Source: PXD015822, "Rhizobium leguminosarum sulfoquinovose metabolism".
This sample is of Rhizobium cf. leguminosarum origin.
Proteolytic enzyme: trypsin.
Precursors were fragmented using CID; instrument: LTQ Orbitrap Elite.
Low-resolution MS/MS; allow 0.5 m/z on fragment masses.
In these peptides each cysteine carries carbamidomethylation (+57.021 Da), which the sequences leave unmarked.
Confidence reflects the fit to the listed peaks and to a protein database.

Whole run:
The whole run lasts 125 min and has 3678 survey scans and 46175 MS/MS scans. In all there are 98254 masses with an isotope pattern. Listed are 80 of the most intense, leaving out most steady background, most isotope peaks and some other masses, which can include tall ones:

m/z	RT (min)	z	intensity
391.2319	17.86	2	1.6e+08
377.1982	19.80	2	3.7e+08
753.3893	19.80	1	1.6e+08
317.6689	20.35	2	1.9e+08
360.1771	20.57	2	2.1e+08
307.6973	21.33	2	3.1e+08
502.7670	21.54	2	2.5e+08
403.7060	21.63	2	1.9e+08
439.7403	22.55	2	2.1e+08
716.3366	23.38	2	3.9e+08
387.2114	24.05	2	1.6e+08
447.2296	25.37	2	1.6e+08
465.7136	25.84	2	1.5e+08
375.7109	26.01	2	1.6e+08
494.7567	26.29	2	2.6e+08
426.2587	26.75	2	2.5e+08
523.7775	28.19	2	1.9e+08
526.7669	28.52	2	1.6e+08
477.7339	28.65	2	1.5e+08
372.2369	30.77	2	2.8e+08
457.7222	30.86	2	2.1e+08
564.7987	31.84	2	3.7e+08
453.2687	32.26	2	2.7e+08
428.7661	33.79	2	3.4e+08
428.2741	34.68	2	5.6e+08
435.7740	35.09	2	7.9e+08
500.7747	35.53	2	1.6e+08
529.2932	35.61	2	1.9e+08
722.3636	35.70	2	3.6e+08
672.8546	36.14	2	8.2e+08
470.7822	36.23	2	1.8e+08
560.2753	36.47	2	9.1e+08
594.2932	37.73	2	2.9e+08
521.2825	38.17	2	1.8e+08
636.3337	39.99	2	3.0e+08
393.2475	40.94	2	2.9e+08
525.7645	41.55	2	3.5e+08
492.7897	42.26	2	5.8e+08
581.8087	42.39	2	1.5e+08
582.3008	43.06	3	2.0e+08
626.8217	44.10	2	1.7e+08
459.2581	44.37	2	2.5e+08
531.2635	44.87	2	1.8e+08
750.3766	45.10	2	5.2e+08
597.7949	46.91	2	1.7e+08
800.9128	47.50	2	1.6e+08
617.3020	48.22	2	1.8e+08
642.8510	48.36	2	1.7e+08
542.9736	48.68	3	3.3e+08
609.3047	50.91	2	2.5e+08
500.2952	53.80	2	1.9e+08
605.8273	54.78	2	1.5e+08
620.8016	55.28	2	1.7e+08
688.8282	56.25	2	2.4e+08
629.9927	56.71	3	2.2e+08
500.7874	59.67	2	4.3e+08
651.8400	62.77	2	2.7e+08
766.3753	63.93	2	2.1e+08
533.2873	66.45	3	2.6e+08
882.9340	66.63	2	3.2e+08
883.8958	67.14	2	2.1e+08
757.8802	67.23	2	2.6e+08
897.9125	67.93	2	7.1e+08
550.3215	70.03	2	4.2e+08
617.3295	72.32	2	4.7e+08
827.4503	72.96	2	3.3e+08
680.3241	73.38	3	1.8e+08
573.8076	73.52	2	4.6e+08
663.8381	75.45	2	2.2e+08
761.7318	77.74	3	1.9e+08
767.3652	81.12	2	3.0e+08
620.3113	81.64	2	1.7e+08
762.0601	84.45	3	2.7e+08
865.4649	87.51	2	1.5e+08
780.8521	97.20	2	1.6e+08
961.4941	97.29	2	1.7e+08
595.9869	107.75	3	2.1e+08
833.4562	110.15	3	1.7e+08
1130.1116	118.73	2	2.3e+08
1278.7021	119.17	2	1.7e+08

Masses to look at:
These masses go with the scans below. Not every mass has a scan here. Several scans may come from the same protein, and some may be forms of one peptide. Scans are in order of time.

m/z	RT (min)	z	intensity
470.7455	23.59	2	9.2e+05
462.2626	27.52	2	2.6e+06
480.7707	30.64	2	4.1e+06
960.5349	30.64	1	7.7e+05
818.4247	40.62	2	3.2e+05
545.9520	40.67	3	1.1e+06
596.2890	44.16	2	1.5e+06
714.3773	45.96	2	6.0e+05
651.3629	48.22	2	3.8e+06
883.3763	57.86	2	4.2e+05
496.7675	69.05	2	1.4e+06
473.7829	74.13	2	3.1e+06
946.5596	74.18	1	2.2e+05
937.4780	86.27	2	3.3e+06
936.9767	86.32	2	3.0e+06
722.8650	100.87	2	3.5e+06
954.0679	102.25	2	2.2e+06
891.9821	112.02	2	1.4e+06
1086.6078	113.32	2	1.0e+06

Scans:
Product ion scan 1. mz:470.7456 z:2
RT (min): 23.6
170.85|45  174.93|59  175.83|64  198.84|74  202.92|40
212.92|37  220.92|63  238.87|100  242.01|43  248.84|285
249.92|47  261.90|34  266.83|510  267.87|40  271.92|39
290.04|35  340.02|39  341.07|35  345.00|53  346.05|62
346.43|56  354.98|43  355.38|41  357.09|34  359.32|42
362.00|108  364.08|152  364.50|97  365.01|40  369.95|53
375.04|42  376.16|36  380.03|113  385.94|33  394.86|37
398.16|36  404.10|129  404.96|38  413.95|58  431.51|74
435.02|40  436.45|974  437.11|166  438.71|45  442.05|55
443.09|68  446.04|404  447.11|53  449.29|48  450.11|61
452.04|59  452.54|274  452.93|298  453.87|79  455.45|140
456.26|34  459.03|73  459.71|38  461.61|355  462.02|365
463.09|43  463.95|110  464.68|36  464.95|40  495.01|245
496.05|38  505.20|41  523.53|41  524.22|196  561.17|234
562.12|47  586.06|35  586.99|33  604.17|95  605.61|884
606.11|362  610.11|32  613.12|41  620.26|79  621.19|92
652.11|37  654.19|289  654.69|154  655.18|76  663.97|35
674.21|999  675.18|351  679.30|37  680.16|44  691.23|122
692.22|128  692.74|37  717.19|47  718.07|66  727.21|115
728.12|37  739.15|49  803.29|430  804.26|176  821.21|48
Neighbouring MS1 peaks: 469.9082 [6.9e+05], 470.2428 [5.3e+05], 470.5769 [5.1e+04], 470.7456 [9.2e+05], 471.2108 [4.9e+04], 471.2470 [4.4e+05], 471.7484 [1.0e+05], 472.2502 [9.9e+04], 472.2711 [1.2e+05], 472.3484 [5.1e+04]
Fragment ions: 174.93 y_1 +R | 261.90 y_2 +S | 375.04 y_3 +L | 446.04 y_4 +A | 561.17 y_5 +D | 674.21 y_6 +L | 803.29 y_7 +E | 266.83 b_2 +HE | 380.03 b_3 +L | 495.01 b_4 +D | 357.09 y_3-H2O | 248.84 b_2-H2O | 362.00 b_3-H2O | 238.87 a_2 | 461.61 precursor-H2O++ | 447.11 y_4 iso1 | 496.05 b_4 iso1 | 562.12 y_5 iso1 | 675.18 y_6 iso1 | 804.26 y_7 iso1
Candidate sequences:
1. HELDALSR (prob. 99%)

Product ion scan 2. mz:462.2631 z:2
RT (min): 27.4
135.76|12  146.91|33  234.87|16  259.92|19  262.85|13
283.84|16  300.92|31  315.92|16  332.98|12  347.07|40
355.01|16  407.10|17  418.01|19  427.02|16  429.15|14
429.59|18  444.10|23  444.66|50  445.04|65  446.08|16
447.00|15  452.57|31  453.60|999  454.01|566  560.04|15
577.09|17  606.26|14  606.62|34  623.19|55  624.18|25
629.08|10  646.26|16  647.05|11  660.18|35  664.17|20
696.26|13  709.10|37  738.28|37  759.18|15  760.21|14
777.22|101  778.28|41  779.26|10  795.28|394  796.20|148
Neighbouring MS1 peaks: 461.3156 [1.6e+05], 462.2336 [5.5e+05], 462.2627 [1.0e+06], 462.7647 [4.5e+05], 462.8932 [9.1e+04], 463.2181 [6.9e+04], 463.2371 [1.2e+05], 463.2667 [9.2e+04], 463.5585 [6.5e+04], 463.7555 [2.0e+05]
Fragment ions: 146.91 y_1 +K | 347.07 y_3 +SL | 623.19 y_5 +YL | 738.28 y_6 +D | 795.28 y_7 +G | 300.92 b_3 +KGD | 777.22 b_7 | 454.01 precursor-NH3++ | 624.18 y_5 iso1 | 796.20 y_7 iso1
Candidate sequences:
1. KGDYLSLK (prob. 99%)

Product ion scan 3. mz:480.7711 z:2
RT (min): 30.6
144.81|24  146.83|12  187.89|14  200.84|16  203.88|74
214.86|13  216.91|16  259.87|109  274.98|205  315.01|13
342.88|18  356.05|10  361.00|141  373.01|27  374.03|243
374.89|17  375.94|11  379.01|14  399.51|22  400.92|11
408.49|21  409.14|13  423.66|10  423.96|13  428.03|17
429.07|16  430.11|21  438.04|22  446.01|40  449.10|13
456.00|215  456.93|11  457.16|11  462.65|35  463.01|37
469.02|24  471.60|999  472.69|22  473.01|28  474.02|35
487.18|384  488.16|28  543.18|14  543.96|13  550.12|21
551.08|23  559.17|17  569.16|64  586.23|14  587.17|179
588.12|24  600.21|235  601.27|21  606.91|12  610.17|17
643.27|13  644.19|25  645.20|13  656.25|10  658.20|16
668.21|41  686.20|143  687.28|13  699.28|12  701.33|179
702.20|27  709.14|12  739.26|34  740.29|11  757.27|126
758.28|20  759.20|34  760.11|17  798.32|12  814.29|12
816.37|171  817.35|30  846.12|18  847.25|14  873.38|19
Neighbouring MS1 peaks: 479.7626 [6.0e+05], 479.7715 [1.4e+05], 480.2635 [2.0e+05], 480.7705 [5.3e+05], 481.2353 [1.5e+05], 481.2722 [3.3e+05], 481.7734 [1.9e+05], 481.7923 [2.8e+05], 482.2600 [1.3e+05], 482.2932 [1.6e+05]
Fragment ions: 203.88 y_2 +GK | 274.98 y_3 +A | 374.03 y_4 +V | 487.18 y_5 +I | 600.21 y_6 +L | 701.33 y_7 +T | 816.37 y_8 +D | 144.81 b_2 +SG | 259.87 b_3 +D | 361.00 b_4 +T | 474.02 b_5 +L | 587.17 b_6 +I | 686.20 b_7 +V | 757.27 b_8 +A | 456.00 b_5-H2O | 569.16 b_6-H2O | 668.21 b_7-H2O | 739.26 b_8-H2O | 471.60 precursor-H2O++ | 374.89 y_4 iso1 | 456.93 b_5-H2O iso1 | 488.16 y_5 iso1 | 588.12 b_6 iso1 | 601.27 y_6 iso1 | 687.28 b_7 iso1 | 702.20 y_7 iso1 | 740.29 b_8-H2O iso1 | 758.28 b_8 iso1 | 817.35 y_8 iso1
Candidate sequences:
1. SGDTLIVAGK (prob. 99%)

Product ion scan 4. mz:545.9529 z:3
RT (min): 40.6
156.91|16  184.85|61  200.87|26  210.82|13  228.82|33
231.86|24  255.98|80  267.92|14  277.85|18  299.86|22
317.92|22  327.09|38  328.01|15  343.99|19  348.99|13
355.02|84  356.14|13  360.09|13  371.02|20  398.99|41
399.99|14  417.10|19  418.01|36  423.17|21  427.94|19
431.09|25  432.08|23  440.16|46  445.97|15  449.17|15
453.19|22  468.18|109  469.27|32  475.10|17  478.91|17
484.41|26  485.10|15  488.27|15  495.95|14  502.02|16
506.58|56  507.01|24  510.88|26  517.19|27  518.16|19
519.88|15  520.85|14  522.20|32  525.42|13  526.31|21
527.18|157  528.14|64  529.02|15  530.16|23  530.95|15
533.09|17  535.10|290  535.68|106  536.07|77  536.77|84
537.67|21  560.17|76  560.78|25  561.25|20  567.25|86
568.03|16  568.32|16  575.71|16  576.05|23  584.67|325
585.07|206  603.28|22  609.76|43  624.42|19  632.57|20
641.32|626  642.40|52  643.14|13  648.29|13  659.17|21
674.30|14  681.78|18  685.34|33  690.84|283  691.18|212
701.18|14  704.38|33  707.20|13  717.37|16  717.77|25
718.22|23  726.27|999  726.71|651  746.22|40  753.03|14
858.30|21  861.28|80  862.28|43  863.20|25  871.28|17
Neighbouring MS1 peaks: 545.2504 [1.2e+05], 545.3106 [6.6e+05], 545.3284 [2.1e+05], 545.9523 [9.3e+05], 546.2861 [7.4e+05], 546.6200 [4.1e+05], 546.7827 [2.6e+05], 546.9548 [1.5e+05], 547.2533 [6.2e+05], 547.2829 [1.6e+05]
Fragment ions: 418.01 y_3 +ENR | 517.19 y_4 +V | 506.58 y_8++ | 535.10 y_9++ +G | 584.67 y_10++ +V | 641.32 y_11++ +L | 690.84 y_12++ +V | 726.27 y_13++ +A | 255.98 b_3 +ALA | 355.02 b_4 +V | 468.18 b_5 +L | 567.25 b_6 +V | 560.17 b_11++ | 609.76 b_12++ +V | 858.30 b_9-H2O | 356.14 b_4 iso1 | 469.27 b_5 iso1
Candidate sequences:
1. ALAVLVGDHDQVENR (prob. 99%)

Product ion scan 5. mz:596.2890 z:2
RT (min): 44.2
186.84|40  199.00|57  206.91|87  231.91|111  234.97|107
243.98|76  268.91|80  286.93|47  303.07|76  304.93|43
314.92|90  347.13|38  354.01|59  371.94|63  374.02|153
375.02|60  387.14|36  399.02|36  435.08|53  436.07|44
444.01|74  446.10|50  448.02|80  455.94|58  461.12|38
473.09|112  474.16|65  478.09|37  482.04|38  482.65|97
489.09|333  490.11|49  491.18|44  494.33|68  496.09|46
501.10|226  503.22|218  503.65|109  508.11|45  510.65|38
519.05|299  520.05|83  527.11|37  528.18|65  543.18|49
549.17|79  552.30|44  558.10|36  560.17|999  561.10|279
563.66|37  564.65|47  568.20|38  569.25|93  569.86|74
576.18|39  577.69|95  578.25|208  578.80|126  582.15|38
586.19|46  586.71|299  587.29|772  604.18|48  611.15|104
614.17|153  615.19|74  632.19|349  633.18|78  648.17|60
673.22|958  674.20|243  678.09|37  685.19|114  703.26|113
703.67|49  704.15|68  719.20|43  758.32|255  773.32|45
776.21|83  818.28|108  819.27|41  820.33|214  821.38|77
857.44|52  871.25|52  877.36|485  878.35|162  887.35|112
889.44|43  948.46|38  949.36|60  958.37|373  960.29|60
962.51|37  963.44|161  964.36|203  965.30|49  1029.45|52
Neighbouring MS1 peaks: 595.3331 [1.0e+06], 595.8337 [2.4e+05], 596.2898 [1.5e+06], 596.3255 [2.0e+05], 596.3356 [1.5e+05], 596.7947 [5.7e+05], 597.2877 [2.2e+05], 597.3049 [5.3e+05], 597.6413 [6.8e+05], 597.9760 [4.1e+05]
Fragment ions: 231.91 y_2 +GR | 303.07 y_3 +A | 374.02 y_4 +A | 489.09 y_5 +D | 560.17 y_6 +A | 673.22 y_7 +I | 820.33 y_8 +F | 877.36 y_9 +G | 948.46 y_10 +A | 503.22 y_11++ +G | 243.98 b_3 +ADG | 314.92 b_4 +A | 519.05 b_6 +GF | 632.19 b_7 +I | 703.26 b_8 +A | 818.28 b_9 +D | 889.44 b_10 +A | 960.29 b_11 +A | 543.18 y_6-NH3 | 354.01 b_5-H2O | 501.10 b_6-H2O | 614.17 b_7-H2O | 685.19 b_8-H2O | 871.25 b_10-H2O | 286.93 a_4 | 604.18 a_7 | 587.29 precursor-H2O++ | 490.11 y_5 iso1 | 520.05 b_6 iso1 | 561.10 y_6 iso1 | 615.19 b_7-H2O iso1 | 633.18 b_7 iso1 | 674.20 y_7 iso1 | 819.27 b_9 iso1 | 821.38 y_8 iso1 | 878.35 y_9 iso1
Candidate sequences:
1. ADGAGFIADAAGR (prob. 99%)

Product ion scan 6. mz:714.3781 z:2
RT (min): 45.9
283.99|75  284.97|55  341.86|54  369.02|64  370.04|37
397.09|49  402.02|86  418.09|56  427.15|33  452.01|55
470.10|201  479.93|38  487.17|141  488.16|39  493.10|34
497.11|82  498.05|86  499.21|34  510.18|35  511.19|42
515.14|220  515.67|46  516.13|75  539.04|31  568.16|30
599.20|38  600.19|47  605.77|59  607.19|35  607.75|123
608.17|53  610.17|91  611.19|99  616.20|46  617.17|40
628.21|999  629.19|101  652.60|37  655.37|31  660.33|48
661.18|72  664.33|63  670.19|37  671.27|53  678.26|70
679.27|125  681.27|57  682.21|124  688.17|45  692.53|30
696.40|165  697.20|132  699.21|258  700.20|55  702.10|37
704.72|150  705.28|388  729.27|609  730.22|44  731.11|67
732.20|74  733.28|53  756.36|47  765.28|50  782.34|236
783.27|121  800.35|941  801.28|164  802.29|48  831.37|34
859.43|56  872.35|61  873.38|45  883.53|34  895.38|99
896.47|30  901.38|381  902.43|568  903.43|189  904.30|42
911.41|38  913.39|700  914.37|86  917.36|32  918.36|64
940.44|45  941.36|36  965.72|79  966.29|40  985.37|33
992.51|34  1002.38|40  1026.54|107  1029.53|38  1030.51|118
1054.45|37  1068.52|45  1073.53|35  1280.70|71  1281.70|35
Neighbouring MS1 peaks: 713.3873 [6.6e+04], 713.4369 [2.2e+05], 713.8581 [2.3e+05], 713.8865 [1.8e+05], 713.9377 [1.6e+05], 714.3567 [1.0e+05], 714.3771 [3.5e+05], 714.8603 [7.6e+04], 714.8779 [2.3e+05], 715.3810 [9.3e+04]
Fragment ions: 418.09 y_3 +ENR | 729.27 y_6 +TPI | 800.35 y_7 +A | 913.39 y_8 +I | 1026.54 y_9 +I | 679.27 y_12++ +SNE | 402.02 b_4 | 515.14 b_5 +I | 699.21 b_7 +IA | 895.38 y_8-H2O | 497.11 b_5-H2O | 498.05 b_5-NH3 | 610.17 b_6-H2O | 681.27 b_7-H2O | 682.21 b_7-NH3 | 992.51 b_10-H2O | 487.17 a_5 | 600.19 a_6 | 671.27 a_7 | 611.19 b_6-NH3 or y_5-NH3 | 628.21 y_5 or b_6 | 782.34 b_8-H2O or y_7-H2O | 705.28 precursor-H2O++ | 499.21 b_5-NH3 iso1 | 700.20 b_7 iso1 | 730.22 y_6 iso1 | 801.28 y_7 iso1 | 914.37 y_8 iso1
Candidate sequences:
1. ASNEIIATPIENR (prob. 99%)

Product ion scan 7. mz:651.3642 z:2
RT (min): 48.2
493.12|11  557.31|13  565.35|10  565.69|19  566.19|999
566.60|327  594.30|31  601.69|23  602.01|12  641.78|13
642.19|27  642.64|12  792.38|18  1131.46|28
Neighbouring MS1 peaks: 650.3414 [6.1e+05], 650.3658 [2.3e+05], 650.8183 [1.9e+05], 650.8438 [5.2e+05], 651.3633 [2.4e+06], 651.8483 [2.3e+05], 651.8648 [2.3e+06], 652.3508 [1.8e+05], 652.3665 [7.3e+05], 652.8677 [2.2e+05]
Fragment ions: 1131.46 y_12 | 566.19 y_12++ | 601.69 y_13++ +A | 642.19 precursor-H2O++
Candidate sequences:
1. VAPGNAFVAVAGTK (prob. 60%)

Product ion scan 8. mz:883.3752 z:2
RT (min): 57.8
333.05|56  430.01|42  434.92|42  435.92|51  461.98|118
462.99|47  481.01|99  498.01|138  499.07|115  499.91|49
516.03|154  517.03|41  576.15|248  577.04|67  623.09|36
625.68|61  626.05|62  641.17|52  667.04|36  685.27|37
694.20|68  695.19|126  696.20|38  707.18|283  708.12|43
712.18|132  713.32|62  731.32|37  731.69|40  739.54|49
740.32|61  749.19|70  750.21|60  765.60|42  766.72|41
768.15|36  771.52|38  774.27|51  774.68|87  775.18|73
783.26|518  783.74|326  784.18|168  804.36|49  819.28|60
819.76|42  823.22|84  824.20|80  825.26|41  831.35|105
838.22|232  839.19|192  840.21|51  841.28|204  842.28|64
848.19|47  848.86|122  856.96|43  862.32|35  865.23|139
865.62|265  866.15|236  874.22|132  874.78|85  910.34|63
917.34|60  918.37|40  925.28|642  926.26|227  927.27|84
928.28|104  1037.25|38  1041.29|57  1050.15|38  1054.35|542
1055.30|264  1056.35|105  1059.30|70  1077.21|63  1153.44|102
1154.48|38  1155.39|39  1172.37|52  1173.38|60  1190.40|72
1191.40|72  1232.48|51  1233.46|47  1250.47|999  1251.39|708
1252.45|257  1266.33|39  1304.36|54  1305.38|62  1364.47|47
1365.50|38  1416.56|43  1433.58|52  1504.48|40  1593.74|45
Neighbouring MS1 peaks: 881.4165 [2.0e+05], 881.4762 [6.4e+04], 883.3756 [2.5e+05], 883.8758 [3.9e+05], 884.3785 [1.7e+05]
Fragment ions: 333.05 y_3 +ASR | 461.98 y_4 +E | 576.15 y_5 +N | 707.18 y_6 +M | 838.22 y_7 +M | 925.28 y_8 +S | 1054.35 y_9 +E | 1153.44 y_10 +V | 1250.47 y_11 +P | 625.68 y_11++ | 1364.47 y_12 +N | 783.26 y_15++ +SGG | 516.03 b_6 | 712.18 b_8 +PV | 841.28 b_9 +E | 928.28 b_10 +S | 1059.30 b_11 +M | 1190.40 b_12 +M | 1304.36 b_13 +N | 1433.58 b_14 +E | 1504.48 b_15 +A | 1037.25 y_9-NH3 | 1232.48 y_11-H2O | 498.01 b_6-H2O | 694.20 b_8-H2O | 695.19 b_8-NH3 | 823.22 b_9-H2O | 910.34 b_10-H2O | 1041.29 b_11-H2O | 1172.37 b_12-H2O | 1173.38 b_12-NH3 | 874.22 precursor-H2O++ | 462.99 y_4 iso1 | 517.03 b_6 iso1 | 577.04 y_5 iso1 | 696.20 b_8-NH3 iso1 | 708.12 y_6 iso1 | 713.32 b_8 iso1 | 842.28 b_9 iso1 | 926.26 y_8 iso1 | 1055.30 y_9 iso1 | 1154.48 y_10 iso1 | 1251.39 y_11 iso1 | 1365.50 y_12 iso1
Candidate sequences:
1. AESGGNPVESMMNEASR (prob. 99%)

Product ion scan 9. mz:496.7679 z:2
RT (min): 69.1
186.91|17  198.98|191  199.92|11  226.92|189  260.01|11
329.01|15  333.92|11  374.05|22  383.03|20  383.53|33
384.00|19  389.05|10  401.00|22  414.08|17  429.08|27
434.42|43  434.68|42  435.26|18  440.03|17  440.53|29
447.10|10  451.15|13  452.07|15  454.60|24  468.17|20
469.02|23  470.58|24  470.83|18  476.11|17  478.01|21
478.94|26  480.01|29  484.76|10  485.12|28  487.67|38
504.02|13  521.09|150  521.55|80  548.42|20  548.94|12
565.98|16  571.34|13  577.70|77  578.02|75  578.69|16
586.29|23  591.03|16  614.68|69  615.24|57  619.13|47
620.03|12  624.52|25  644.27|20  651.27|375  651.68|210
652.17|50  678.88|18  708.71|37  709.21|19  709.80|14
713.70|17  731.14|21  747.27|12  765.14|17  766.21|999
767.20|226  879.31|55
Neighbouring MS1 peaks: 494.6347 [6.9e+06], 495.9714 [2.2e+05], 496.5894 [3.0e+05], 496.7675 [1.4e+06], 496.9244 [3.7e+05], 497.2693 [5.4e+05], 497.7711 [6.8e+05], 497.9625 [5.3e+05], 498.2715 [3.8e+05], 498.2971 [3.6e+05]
Fragment ions: 619.13 y_5 | 766.21 y_6 +F | 383.53 y_6++ | 879.31 y_7 +L | 226.92 b_2 +LL | 374.05 b_3 +F | 586.29 b_5-H2O | 198.98 a_2 | 487.67 precursor-H2O++ | 620.03 y_5 iso1 | 767.20 y_6 iso1
Candidate sequences:
1. LLFDDLEK (prob. 95%)

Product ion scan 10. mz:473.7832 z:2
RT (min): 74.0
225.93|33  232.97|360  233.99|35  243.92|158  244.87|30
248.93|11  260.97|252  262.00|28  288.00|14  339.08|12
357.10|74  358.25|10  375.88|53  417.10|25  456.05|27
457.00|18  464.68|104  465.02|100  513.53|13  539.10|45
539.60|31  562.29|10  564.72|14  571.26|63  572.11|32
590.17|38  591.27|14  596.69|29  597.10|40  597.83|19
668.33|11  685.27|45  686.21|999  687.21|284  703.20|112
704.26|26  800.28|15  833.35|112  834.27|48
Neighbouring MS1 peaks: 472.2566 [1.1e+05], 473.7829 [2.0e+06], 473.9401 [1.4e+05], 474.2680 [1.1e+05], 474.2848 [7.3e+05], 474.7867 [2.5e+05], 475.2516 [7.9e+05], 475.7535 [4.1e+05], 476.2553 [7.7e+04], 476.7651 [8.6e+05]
Fragment ions: 243.92 y_2 +PK | 357.10 y_3 +L | 571.26 y_5 +TL | 686.21 y_6 +D | 833.35 y_7 +F | 417.10 y_7++ | 260.97 b_2 +LF | 375.88 b_3 +D | 590.17 b_5 +TL | 703.20 b_6 +L | 800.28 b_7 +P | 225.93 y_2-H2O | 685.27 b_6-H2O | 232.97 a_2 | 464.68 precursor-H2O++ | 358.25 y_3 iso1 | 591.27 b_5 iso1 | 687.21 y_6 iso1 | 704.26 b_6 iso1 | 834.27 y_7 iso1
Candidate sequences:
1. LFDTLLPK (prob. 99%)

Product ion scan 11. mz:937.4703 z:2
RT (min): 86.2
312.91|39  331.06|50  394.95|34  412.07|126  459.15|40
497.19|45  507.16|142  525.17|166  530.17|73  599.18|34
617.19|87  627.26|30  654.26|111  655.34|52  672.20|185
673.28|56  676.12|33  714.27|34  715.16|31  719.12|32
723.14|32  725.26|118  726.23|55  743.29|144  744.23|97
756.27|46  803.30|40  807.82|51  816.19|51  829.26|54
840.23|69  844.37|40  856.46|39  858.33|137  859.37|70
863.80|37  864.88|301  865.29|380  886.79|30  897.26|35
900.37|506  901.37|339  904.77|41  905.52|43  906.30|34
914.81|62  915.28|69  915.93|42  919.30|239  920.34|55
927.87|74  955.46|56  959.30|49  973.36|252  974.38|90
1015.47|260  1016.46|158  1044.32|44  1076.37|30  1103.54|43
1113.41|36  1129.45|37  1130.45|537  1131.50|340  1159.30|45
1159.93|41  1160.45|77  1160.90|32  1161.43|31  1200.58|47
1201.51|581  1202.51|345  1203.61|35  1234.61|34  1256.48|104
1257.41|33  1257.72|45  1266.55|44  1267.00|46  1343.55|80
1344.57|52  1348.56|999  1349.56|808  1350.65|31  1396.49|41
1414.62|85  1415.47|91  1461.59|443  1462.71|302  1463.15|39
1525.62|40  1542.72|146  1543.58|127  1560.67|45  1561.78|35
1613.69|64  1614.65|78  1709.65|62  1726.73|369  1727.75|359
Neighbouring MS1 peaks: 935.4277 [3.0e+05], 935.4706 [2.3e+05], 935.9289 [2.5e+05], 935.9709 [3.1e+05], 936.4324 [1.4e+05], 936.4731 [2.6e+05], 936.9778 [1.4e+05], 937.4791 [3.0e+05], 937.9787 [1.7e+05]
Fragment ions: 331.06 y_3 +AIK | 459.15 y_4 +Q | 530.17 y_5 +A | 617.19 y_6 +S | 803.30 y_7 +W | 900.37 y_8 +P | 1015.47 y_9 +D | 1130.45 y_10 +D | 1201.51 y_11 +A | 1348.56 y_12 +F | 1461.59 y_13 +I | 1560.67 y_14 +V | 865.29 y_16++ +PA | 312.91 b_4 | 412.07 b_5 +V | 525.17 b_6 +I | 672.20 b_7 +F | 743.29 b_8 +A | 858.33 b_9 +D | 973.36 b_10 +D | 1256.48 b_12 +PW | 1343.55 b_13 +S | 1414.62 b_14 +A | 1726.73 b_17 +QAI | 599.18 y_6-H2O | 1113.41 y_10-NH3 | 1614.65 y_15-NH3 | 507.16 b_6-H2O | 654.26 b_7-H2O | 725.26 b_8-H2O | 840.23 b_9-H2O | 1396.49 b_14-H2O | 1525.62 b_15-NH3 | 1709.65 b_17-NH3 | 497.19 a_6 | 1542.72 b_15 or y_14-H2O | 927.87 precursor-H2O++ | 655.34 b_7-H2O iso1 | 673.28 b_7 iso1 | 726.23 b_8-H2O iso1 | 859.37 b_9 iso1 | 901.37 y_8 iso1 | 974.38 b_10 iso1 | 1016.46 y_9 iso1 | 1131.50 y_10 iso1 | 1202.51 y_11 iso1 | 1257.41 b_12 iso1 | 1344.57 b_13 iso1 | 1349.56 y_12 iso1 | 1415.47 b_14 iso1 | 1462.71 y_13 iso1 | 1561.78 y_14 iso1 | 1727.75 b_17 iso1
Candidate sequences:
1. GSPAVIFADDPWSAQAIK picked at isotope +1 (prob. 90%)

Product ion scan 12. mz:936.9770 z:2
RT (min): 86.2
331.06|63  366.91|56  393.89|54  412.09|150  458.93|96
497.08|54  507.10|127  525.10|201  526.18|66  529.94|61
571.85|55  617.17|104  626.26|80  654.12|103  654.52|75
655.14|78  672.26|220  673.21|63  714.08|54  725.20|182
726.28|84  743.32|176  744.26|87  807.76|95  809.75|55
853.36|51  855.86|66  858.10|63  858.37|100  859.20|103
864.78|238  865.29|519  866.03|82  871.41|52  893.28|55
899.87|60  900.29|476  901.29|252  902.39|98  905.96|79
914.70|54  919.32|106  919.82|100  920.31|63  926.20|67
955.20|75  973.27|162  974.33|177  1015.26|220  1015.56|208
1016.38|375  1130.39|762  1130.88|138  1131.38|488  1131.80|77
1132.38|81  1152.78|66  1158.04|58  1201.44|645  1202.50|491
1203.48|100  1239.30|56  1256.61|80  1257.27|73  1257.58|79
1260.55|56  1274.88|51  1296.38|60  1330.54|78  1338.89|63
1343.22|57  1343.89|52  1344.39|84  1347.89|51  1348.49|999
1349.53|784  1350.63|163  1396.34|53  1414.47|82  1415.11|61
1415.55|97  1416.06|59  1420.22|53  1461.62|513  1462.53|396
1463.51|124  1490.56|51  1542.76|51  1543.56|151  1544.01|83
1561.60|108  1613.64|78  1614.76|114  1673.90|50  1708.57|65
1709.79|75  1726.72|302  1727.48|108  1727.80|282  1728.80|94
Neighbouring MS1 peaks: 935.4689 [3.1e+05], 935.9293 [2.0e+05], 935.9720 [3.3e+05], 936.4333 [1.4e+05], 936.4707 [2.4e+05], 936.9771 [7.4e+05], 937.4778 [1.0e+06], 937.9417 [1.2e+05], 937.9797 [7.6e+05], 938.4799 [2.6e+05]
Fragment ions: 331.06 y_3 +AIK | 617.17 y_6 +SAQ | 900.29 y_8 +PW | 1015.26 y_9 +D | 1130.39 y_10 +D | 1201.44 y_11 +A | 1348.49 y_12 +F | 1461.62 y_13 +I | 1728.80 y_16 +PAV | 865.29 y_16++ | 412.09 b_5 | 525.10 b_6 +I | 672.26 b_7 +F | 743.32 b_8 +A | 858.37 b_9 +D | 973.27 b_10 +D | 1414.47 b_14 | 1613.64 b_16 +QA | 1726.72 b_17 +I | 1330.54 y_12-H2O | 1543.56 y_14-NH3 | 1614.76 y_15-NH3 | 507.10 b_6-H2O | 654.12 b_7-H2O | 725.20 b_8-H2O | 1709.79 b_17-NH3 | 497.08 a_6 | 526.18 b_6 iso1 | 673.21 b_7 iso1 | 726.28 b_8-H2O iso1 | 744.26 b_8 iso1 | 901.29 y_8 iso1 | 1202.50 y_11 iso1 | 1349.53 y_12 iso1 | 1462.53 y_13 iso1
Candidate sequences:
1. GSPAVIFADDPWSAQAIK (prob. 99%)

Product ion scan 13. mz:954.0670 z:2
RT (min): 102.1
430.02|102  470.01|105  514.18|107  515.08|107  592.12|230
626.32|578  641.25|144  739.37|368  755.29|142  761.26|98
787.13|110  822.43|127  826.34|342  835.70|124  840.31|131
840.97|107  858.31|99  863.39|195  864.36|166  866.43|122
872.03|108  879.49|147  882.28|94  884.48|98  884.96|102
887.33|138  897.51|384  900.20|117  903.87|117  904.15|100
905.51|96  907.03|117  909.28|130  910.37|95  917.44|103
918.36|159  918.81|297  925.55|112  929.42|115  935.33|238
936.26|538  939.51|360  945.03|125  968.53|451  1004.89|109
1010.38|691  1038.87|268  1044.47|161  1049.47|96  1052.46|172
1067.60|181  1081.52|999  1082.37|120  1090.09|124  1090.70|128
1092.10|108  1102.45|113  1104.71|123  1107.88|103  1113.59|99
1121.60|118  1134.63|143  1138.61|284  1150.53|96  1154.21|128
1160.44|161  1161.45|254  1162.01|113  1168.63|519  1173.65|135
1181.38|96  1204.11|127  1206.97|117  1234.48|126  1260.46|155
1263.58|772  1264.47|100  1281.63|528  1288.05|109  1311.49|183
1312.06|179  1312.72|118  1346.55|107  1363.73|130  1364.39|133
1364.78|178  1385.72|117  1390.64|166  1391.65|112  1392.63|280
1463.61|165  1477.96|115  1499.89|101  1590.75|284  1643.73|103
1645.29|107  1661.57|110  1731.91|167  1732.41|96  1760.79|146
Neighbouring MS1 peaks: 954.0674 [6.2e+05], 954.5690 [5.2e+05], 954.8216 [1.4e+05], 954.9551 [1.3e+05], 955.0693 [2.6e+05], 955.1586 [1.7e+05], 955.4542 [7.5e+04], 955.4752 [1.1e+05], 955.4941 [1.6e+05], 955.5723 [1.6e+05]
Fragment ions: 626.32 y_6 | 739.37 y_7 +I | 826.34 y_8 +S | 897.51 y_9 +A | 968.53 y_10 +A | 1067.60 y_11 +V | 1138.61 y_12 +A | 925.55 y_20++ | 641.25 b_8 | 840.31 b_10 +QA | 939.51 b_11 +V | 1010.38 b_12 +A | 1081.52 b_13 +A | 1168.63 b_14 +S | 1281.63 b_15 +I | 1590.75 b_18 +PVL | 879.49 y_9-H2O | 1121.60 y_12-NH3 | 822.43 b_10-H2O | 1150.53 b_14-H2O | 1263.58 b_15-H2O | 945.03 precursor-H2O++ | 1082.37 b_13 iso1 | 1264.47 b_15-H2O iso1
Candidate sequences:
1. GAAVAIASQAVAASIPVLAVK (prob. 99%)

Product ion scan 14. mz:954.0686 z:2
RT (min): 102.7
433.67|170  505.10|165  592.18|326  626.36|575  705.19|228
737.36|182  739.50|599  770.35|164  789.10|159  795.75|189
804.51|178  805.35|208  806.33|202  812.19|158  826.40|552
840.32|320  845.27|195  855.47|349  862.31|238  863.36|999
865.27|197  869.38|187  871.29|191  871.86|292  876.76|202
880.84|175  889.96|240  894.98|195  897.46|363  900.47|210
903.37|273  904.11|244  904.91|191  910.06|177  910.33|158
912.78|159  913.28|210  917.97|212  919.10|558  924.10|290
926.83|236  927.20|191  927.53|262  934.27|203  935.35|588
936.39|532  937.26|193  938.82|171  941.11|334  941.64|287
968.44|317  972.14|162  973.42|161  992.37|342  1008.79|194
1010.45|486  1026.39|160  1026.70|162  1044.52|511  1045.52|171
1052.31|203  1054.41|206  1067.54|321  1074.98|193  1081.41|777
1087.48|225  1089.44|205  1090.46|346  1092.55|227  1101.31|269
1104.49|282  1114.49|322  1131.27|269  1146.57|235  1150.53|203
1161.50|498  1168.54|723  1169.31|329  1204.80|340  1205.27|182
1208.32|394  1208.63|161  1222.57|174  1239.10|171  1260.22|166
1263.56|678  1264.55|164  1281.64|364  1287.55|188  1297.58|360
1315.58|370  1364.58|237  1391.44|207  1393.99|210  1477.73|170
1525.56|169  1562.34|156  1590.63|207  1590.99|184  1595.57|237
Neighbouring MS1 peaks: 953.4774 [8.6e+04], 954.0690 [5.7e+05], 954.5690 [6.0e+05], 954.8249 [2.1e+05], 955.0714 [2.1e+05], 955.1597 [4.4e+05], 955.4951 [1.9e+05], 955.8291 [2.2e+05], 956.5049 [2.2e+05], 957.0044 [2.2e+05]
Same precursor as scan 13. Recurring here: that scan's b_14, b_15, y_6, y_7, y_8, y_9, y_10 and y_11.
Fragment ions: 626.36 y_6 | 739.50 y_7 +I | 826.40 y_8 +S | 897.46 y_9 +A | 968.44 y_10 +A | 1067.54 y_11 +V | 889.96 y_19++ | 840.32 b_10 | 1010.45 b_12 +VA | 1081.41 b_13 +A | 1168.54 b_14 +S | 1281.64 b_15 +I | 1477.73 b_17 +PV | 1150.53 b_14-H2O
Candidate sequences:
1. GAAVAIASQAVAASIPVLAVK (prob. 99%)

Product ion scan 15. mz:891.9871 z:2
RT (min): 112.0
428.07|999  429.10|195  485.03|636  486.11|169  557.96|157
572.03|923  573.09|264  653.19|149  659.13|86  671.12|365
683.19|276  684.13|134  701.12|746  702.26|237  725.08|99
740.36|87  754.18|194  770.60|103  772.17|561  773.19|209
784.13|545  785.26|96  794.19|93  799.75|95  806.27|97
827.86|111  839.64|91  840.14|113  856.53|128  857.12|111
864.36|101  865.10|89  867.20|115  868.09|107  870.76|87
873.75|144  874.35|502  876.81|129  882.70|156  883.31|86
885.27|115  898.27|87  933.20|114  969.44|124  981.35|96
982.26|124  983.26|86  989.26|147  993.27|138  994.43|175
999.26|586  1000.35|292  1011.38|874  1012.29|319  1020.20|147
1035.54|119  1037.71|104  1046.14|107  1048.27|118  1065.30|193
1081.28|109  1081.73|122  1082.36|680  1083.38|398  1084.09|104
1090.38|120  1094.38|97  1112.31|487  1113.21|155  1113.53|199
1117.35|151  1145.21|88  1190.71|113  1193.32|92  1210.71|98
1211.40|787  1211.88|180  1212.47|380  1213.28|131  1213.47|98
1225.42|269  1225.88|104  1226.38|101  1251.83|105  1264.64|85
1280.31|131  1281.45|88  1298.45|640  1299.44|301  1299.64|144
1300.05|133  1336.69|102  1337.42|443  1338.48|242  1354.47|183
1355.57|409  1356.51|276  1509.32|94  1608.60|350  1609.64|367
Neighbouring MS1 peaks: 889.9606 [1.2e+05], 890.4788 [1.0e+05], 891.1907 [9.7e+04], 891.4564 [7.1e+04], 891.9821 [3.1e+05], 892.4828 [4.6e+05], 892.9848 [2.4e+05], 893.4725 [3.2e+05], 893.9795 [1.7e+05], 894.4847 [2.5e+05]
Fragment ions: 428.07 y_4 | 485.03 y_5 +G | 572.03 y_6 +S | 701.12 y_7 +E | 772.17 y_8 +A | 885.27 y_9 +L | 999.26 y_10 +N | 1112.31 y_11 +L | 1225.42 y_12 +I | 1354.47 y_13 +E | 557.96 b_5 | 671.12 b_6 +I | 784.13 b_7 +L | 898.27 b_8 +N | 1011.38 b_9 +L | 1082.36 b_10 +A | 1211.40 b_11 +E | 1298.45 b_12 +S | 1355.57 b_13 +G | 1608.60 b_16 +PGV | 754.18 y_8-H2O | 867.20 y_9-H2O | 982.26 y_10-NH3 | 1094.38 y_11-H2O | 653.19 b_6-H2O | 993.27 b_9-H2O | 1065.30 b_10-NH3 | 1193.32 b_11-H2O | 1337.42 b_13-H2O | 882.70 precursor-H2O++ | 486.11 y_5 iso1 | 573.09 y_6 iso1 | 702.26 y_7 iso1 | 773.19 y_8 iso1 | 785.26 b_7 iso1 | 983.26 y_10-NH3 iso1 | 1000.35 y_10 iso1 | 1012.29 b_9 iso1 | 1083.38 b_10 iso1 | 1113.21 y_11 iso1 | 1299.44 b_12 iso1 | 1356.51 b_13 iso1 | 1609.64 b_16 iso1
Candidate sequences:
1. DSLIEILNLAESGPGVR (prob. 90%)

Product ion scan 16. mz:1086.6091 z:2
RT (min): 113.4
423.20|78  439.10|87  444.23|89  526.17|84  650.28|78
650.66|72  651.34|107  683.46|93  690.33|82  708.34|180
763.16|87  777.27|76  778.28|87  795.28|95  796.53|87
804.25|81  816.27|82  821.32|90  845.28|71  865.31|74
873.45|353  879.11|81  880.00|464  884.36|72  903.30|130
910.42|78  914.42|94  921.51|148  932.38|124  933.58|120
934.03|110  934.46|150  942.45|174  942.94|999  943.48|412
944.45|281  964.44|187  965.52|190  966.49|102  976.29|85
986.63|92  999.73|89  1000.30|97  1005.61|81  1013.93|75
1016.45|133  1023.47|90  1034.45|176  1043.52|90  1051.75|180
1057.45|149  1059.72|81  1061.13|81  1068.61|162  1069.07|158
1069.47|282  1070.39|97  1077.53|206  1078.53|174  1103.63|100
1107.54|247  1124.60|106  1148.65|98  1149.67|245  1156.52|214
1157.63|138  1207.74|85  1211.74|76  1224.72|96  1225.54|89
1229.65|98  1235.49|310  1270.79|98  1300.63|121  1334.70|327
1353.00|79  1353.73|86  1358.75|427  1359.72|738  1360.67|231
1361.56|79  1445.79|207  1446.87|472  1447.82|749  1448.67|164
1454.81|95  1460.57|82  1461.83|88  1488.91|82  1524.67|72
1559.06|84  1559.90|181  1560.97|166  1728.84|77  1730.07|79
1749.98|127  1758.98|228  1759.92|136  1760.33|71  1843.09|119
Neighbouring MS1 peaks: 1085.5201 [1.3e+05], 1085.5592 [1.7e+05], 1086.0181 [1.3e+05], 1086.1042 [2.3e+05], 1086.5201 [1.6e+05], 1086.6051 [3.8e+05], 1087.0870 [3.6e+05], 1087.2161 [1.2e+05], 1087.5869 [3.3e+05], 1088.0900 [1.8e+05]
Fragment ions: 816.27 y_8 | 873.45 y_9 +G | 1229.65 y_12 +LRS | 1488.91 y_15 +AGM | 1559.90 y_16 +A | 845.28 y_17++ +E | 683.46 b_7 | 942.45 b_10 +AGM | 943.48 y_10-NH3 | 914.42 a_10 | 944.45 y_10-NH3 iso1 | 1560.97 y_16 iso1
Candidate sequences:
1. AAAIREAAGMLRSGDTLIVAGK picked at isotope +1 (prob. 20%)
2. GLWGPATIAGVLHPSLDRVGR (prob. 10%)
More than one sequence is compatible with the scan.

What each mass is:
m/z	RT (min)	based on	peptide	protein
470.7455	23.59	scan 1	HELDALSR	hrcA
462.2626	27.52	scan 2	KGDYLSLK	murE
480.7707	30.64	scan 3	SGDTLIVAGK	murE
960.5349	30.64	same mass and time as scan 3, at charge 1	SGDTLIVAGK	murE
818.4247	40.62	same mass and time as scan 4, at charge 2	ALAVLVGDHDQVENR	hrcA
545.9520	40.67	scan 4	ALAVLVGDHDQVENR	hrcA
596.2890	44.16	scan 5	ADGAGFIADAAGR	murE
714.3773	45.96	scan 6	ASNEIIATPIENR	Aminotransferase class V-fold PLP-dependent enzyme (A0A179BUY5)
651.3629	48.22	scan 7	VAPGNAFVAVAGTK (uncertain)	murE, if the peptide is right
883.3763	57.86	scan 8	AESGGNPVESMMNEASR	hrcA
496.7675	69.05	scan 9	LLFDDLEK	hrcA
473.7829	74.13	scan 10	LFDTLLPK	murE
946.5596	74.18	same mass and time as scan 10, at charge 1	LFDTLLPK	murE
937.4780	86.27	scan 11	GSPAVIFADDPWSAQAIK picked at isotope +1	murE
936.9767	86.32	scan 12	GSPAVIFADDPWSAQAIK	murE
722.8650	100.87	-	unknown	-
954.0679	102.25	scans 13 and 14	GAAVAIASQAVAASIPVLAVK	murE
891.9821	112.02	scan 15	DSLIEILNLAESGPGVR	a variant or close relative of hrcA
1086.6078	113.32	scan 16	AAAIREAAGMLRSGDTLIVAGK picked at isotope +1 (only a guess)	murE, if the peptide is right

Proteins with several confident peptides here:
- Scans 1, 4, 8, 9 and 15: 5 peptides of Heat-inducible transcription repressor HrcA (hrcA, B5ZMW9, Rhizobium leguminosarum) or of its close relatives.
- Scans 2, 3, 5, 10, 11, 12, 13 and 14: 6 peptides of UDP-N-acetylmuramoyl-L-alanyl-D-glutamate--2,6-diaminopimelate ligase (murE, A0A7Y2R5U1, Rhizobium laguerreae). These scans cover residues 71-104, 242-267, 282-289 and 467-476 of its 506 residues. Scans 7 and 16 may belong here too.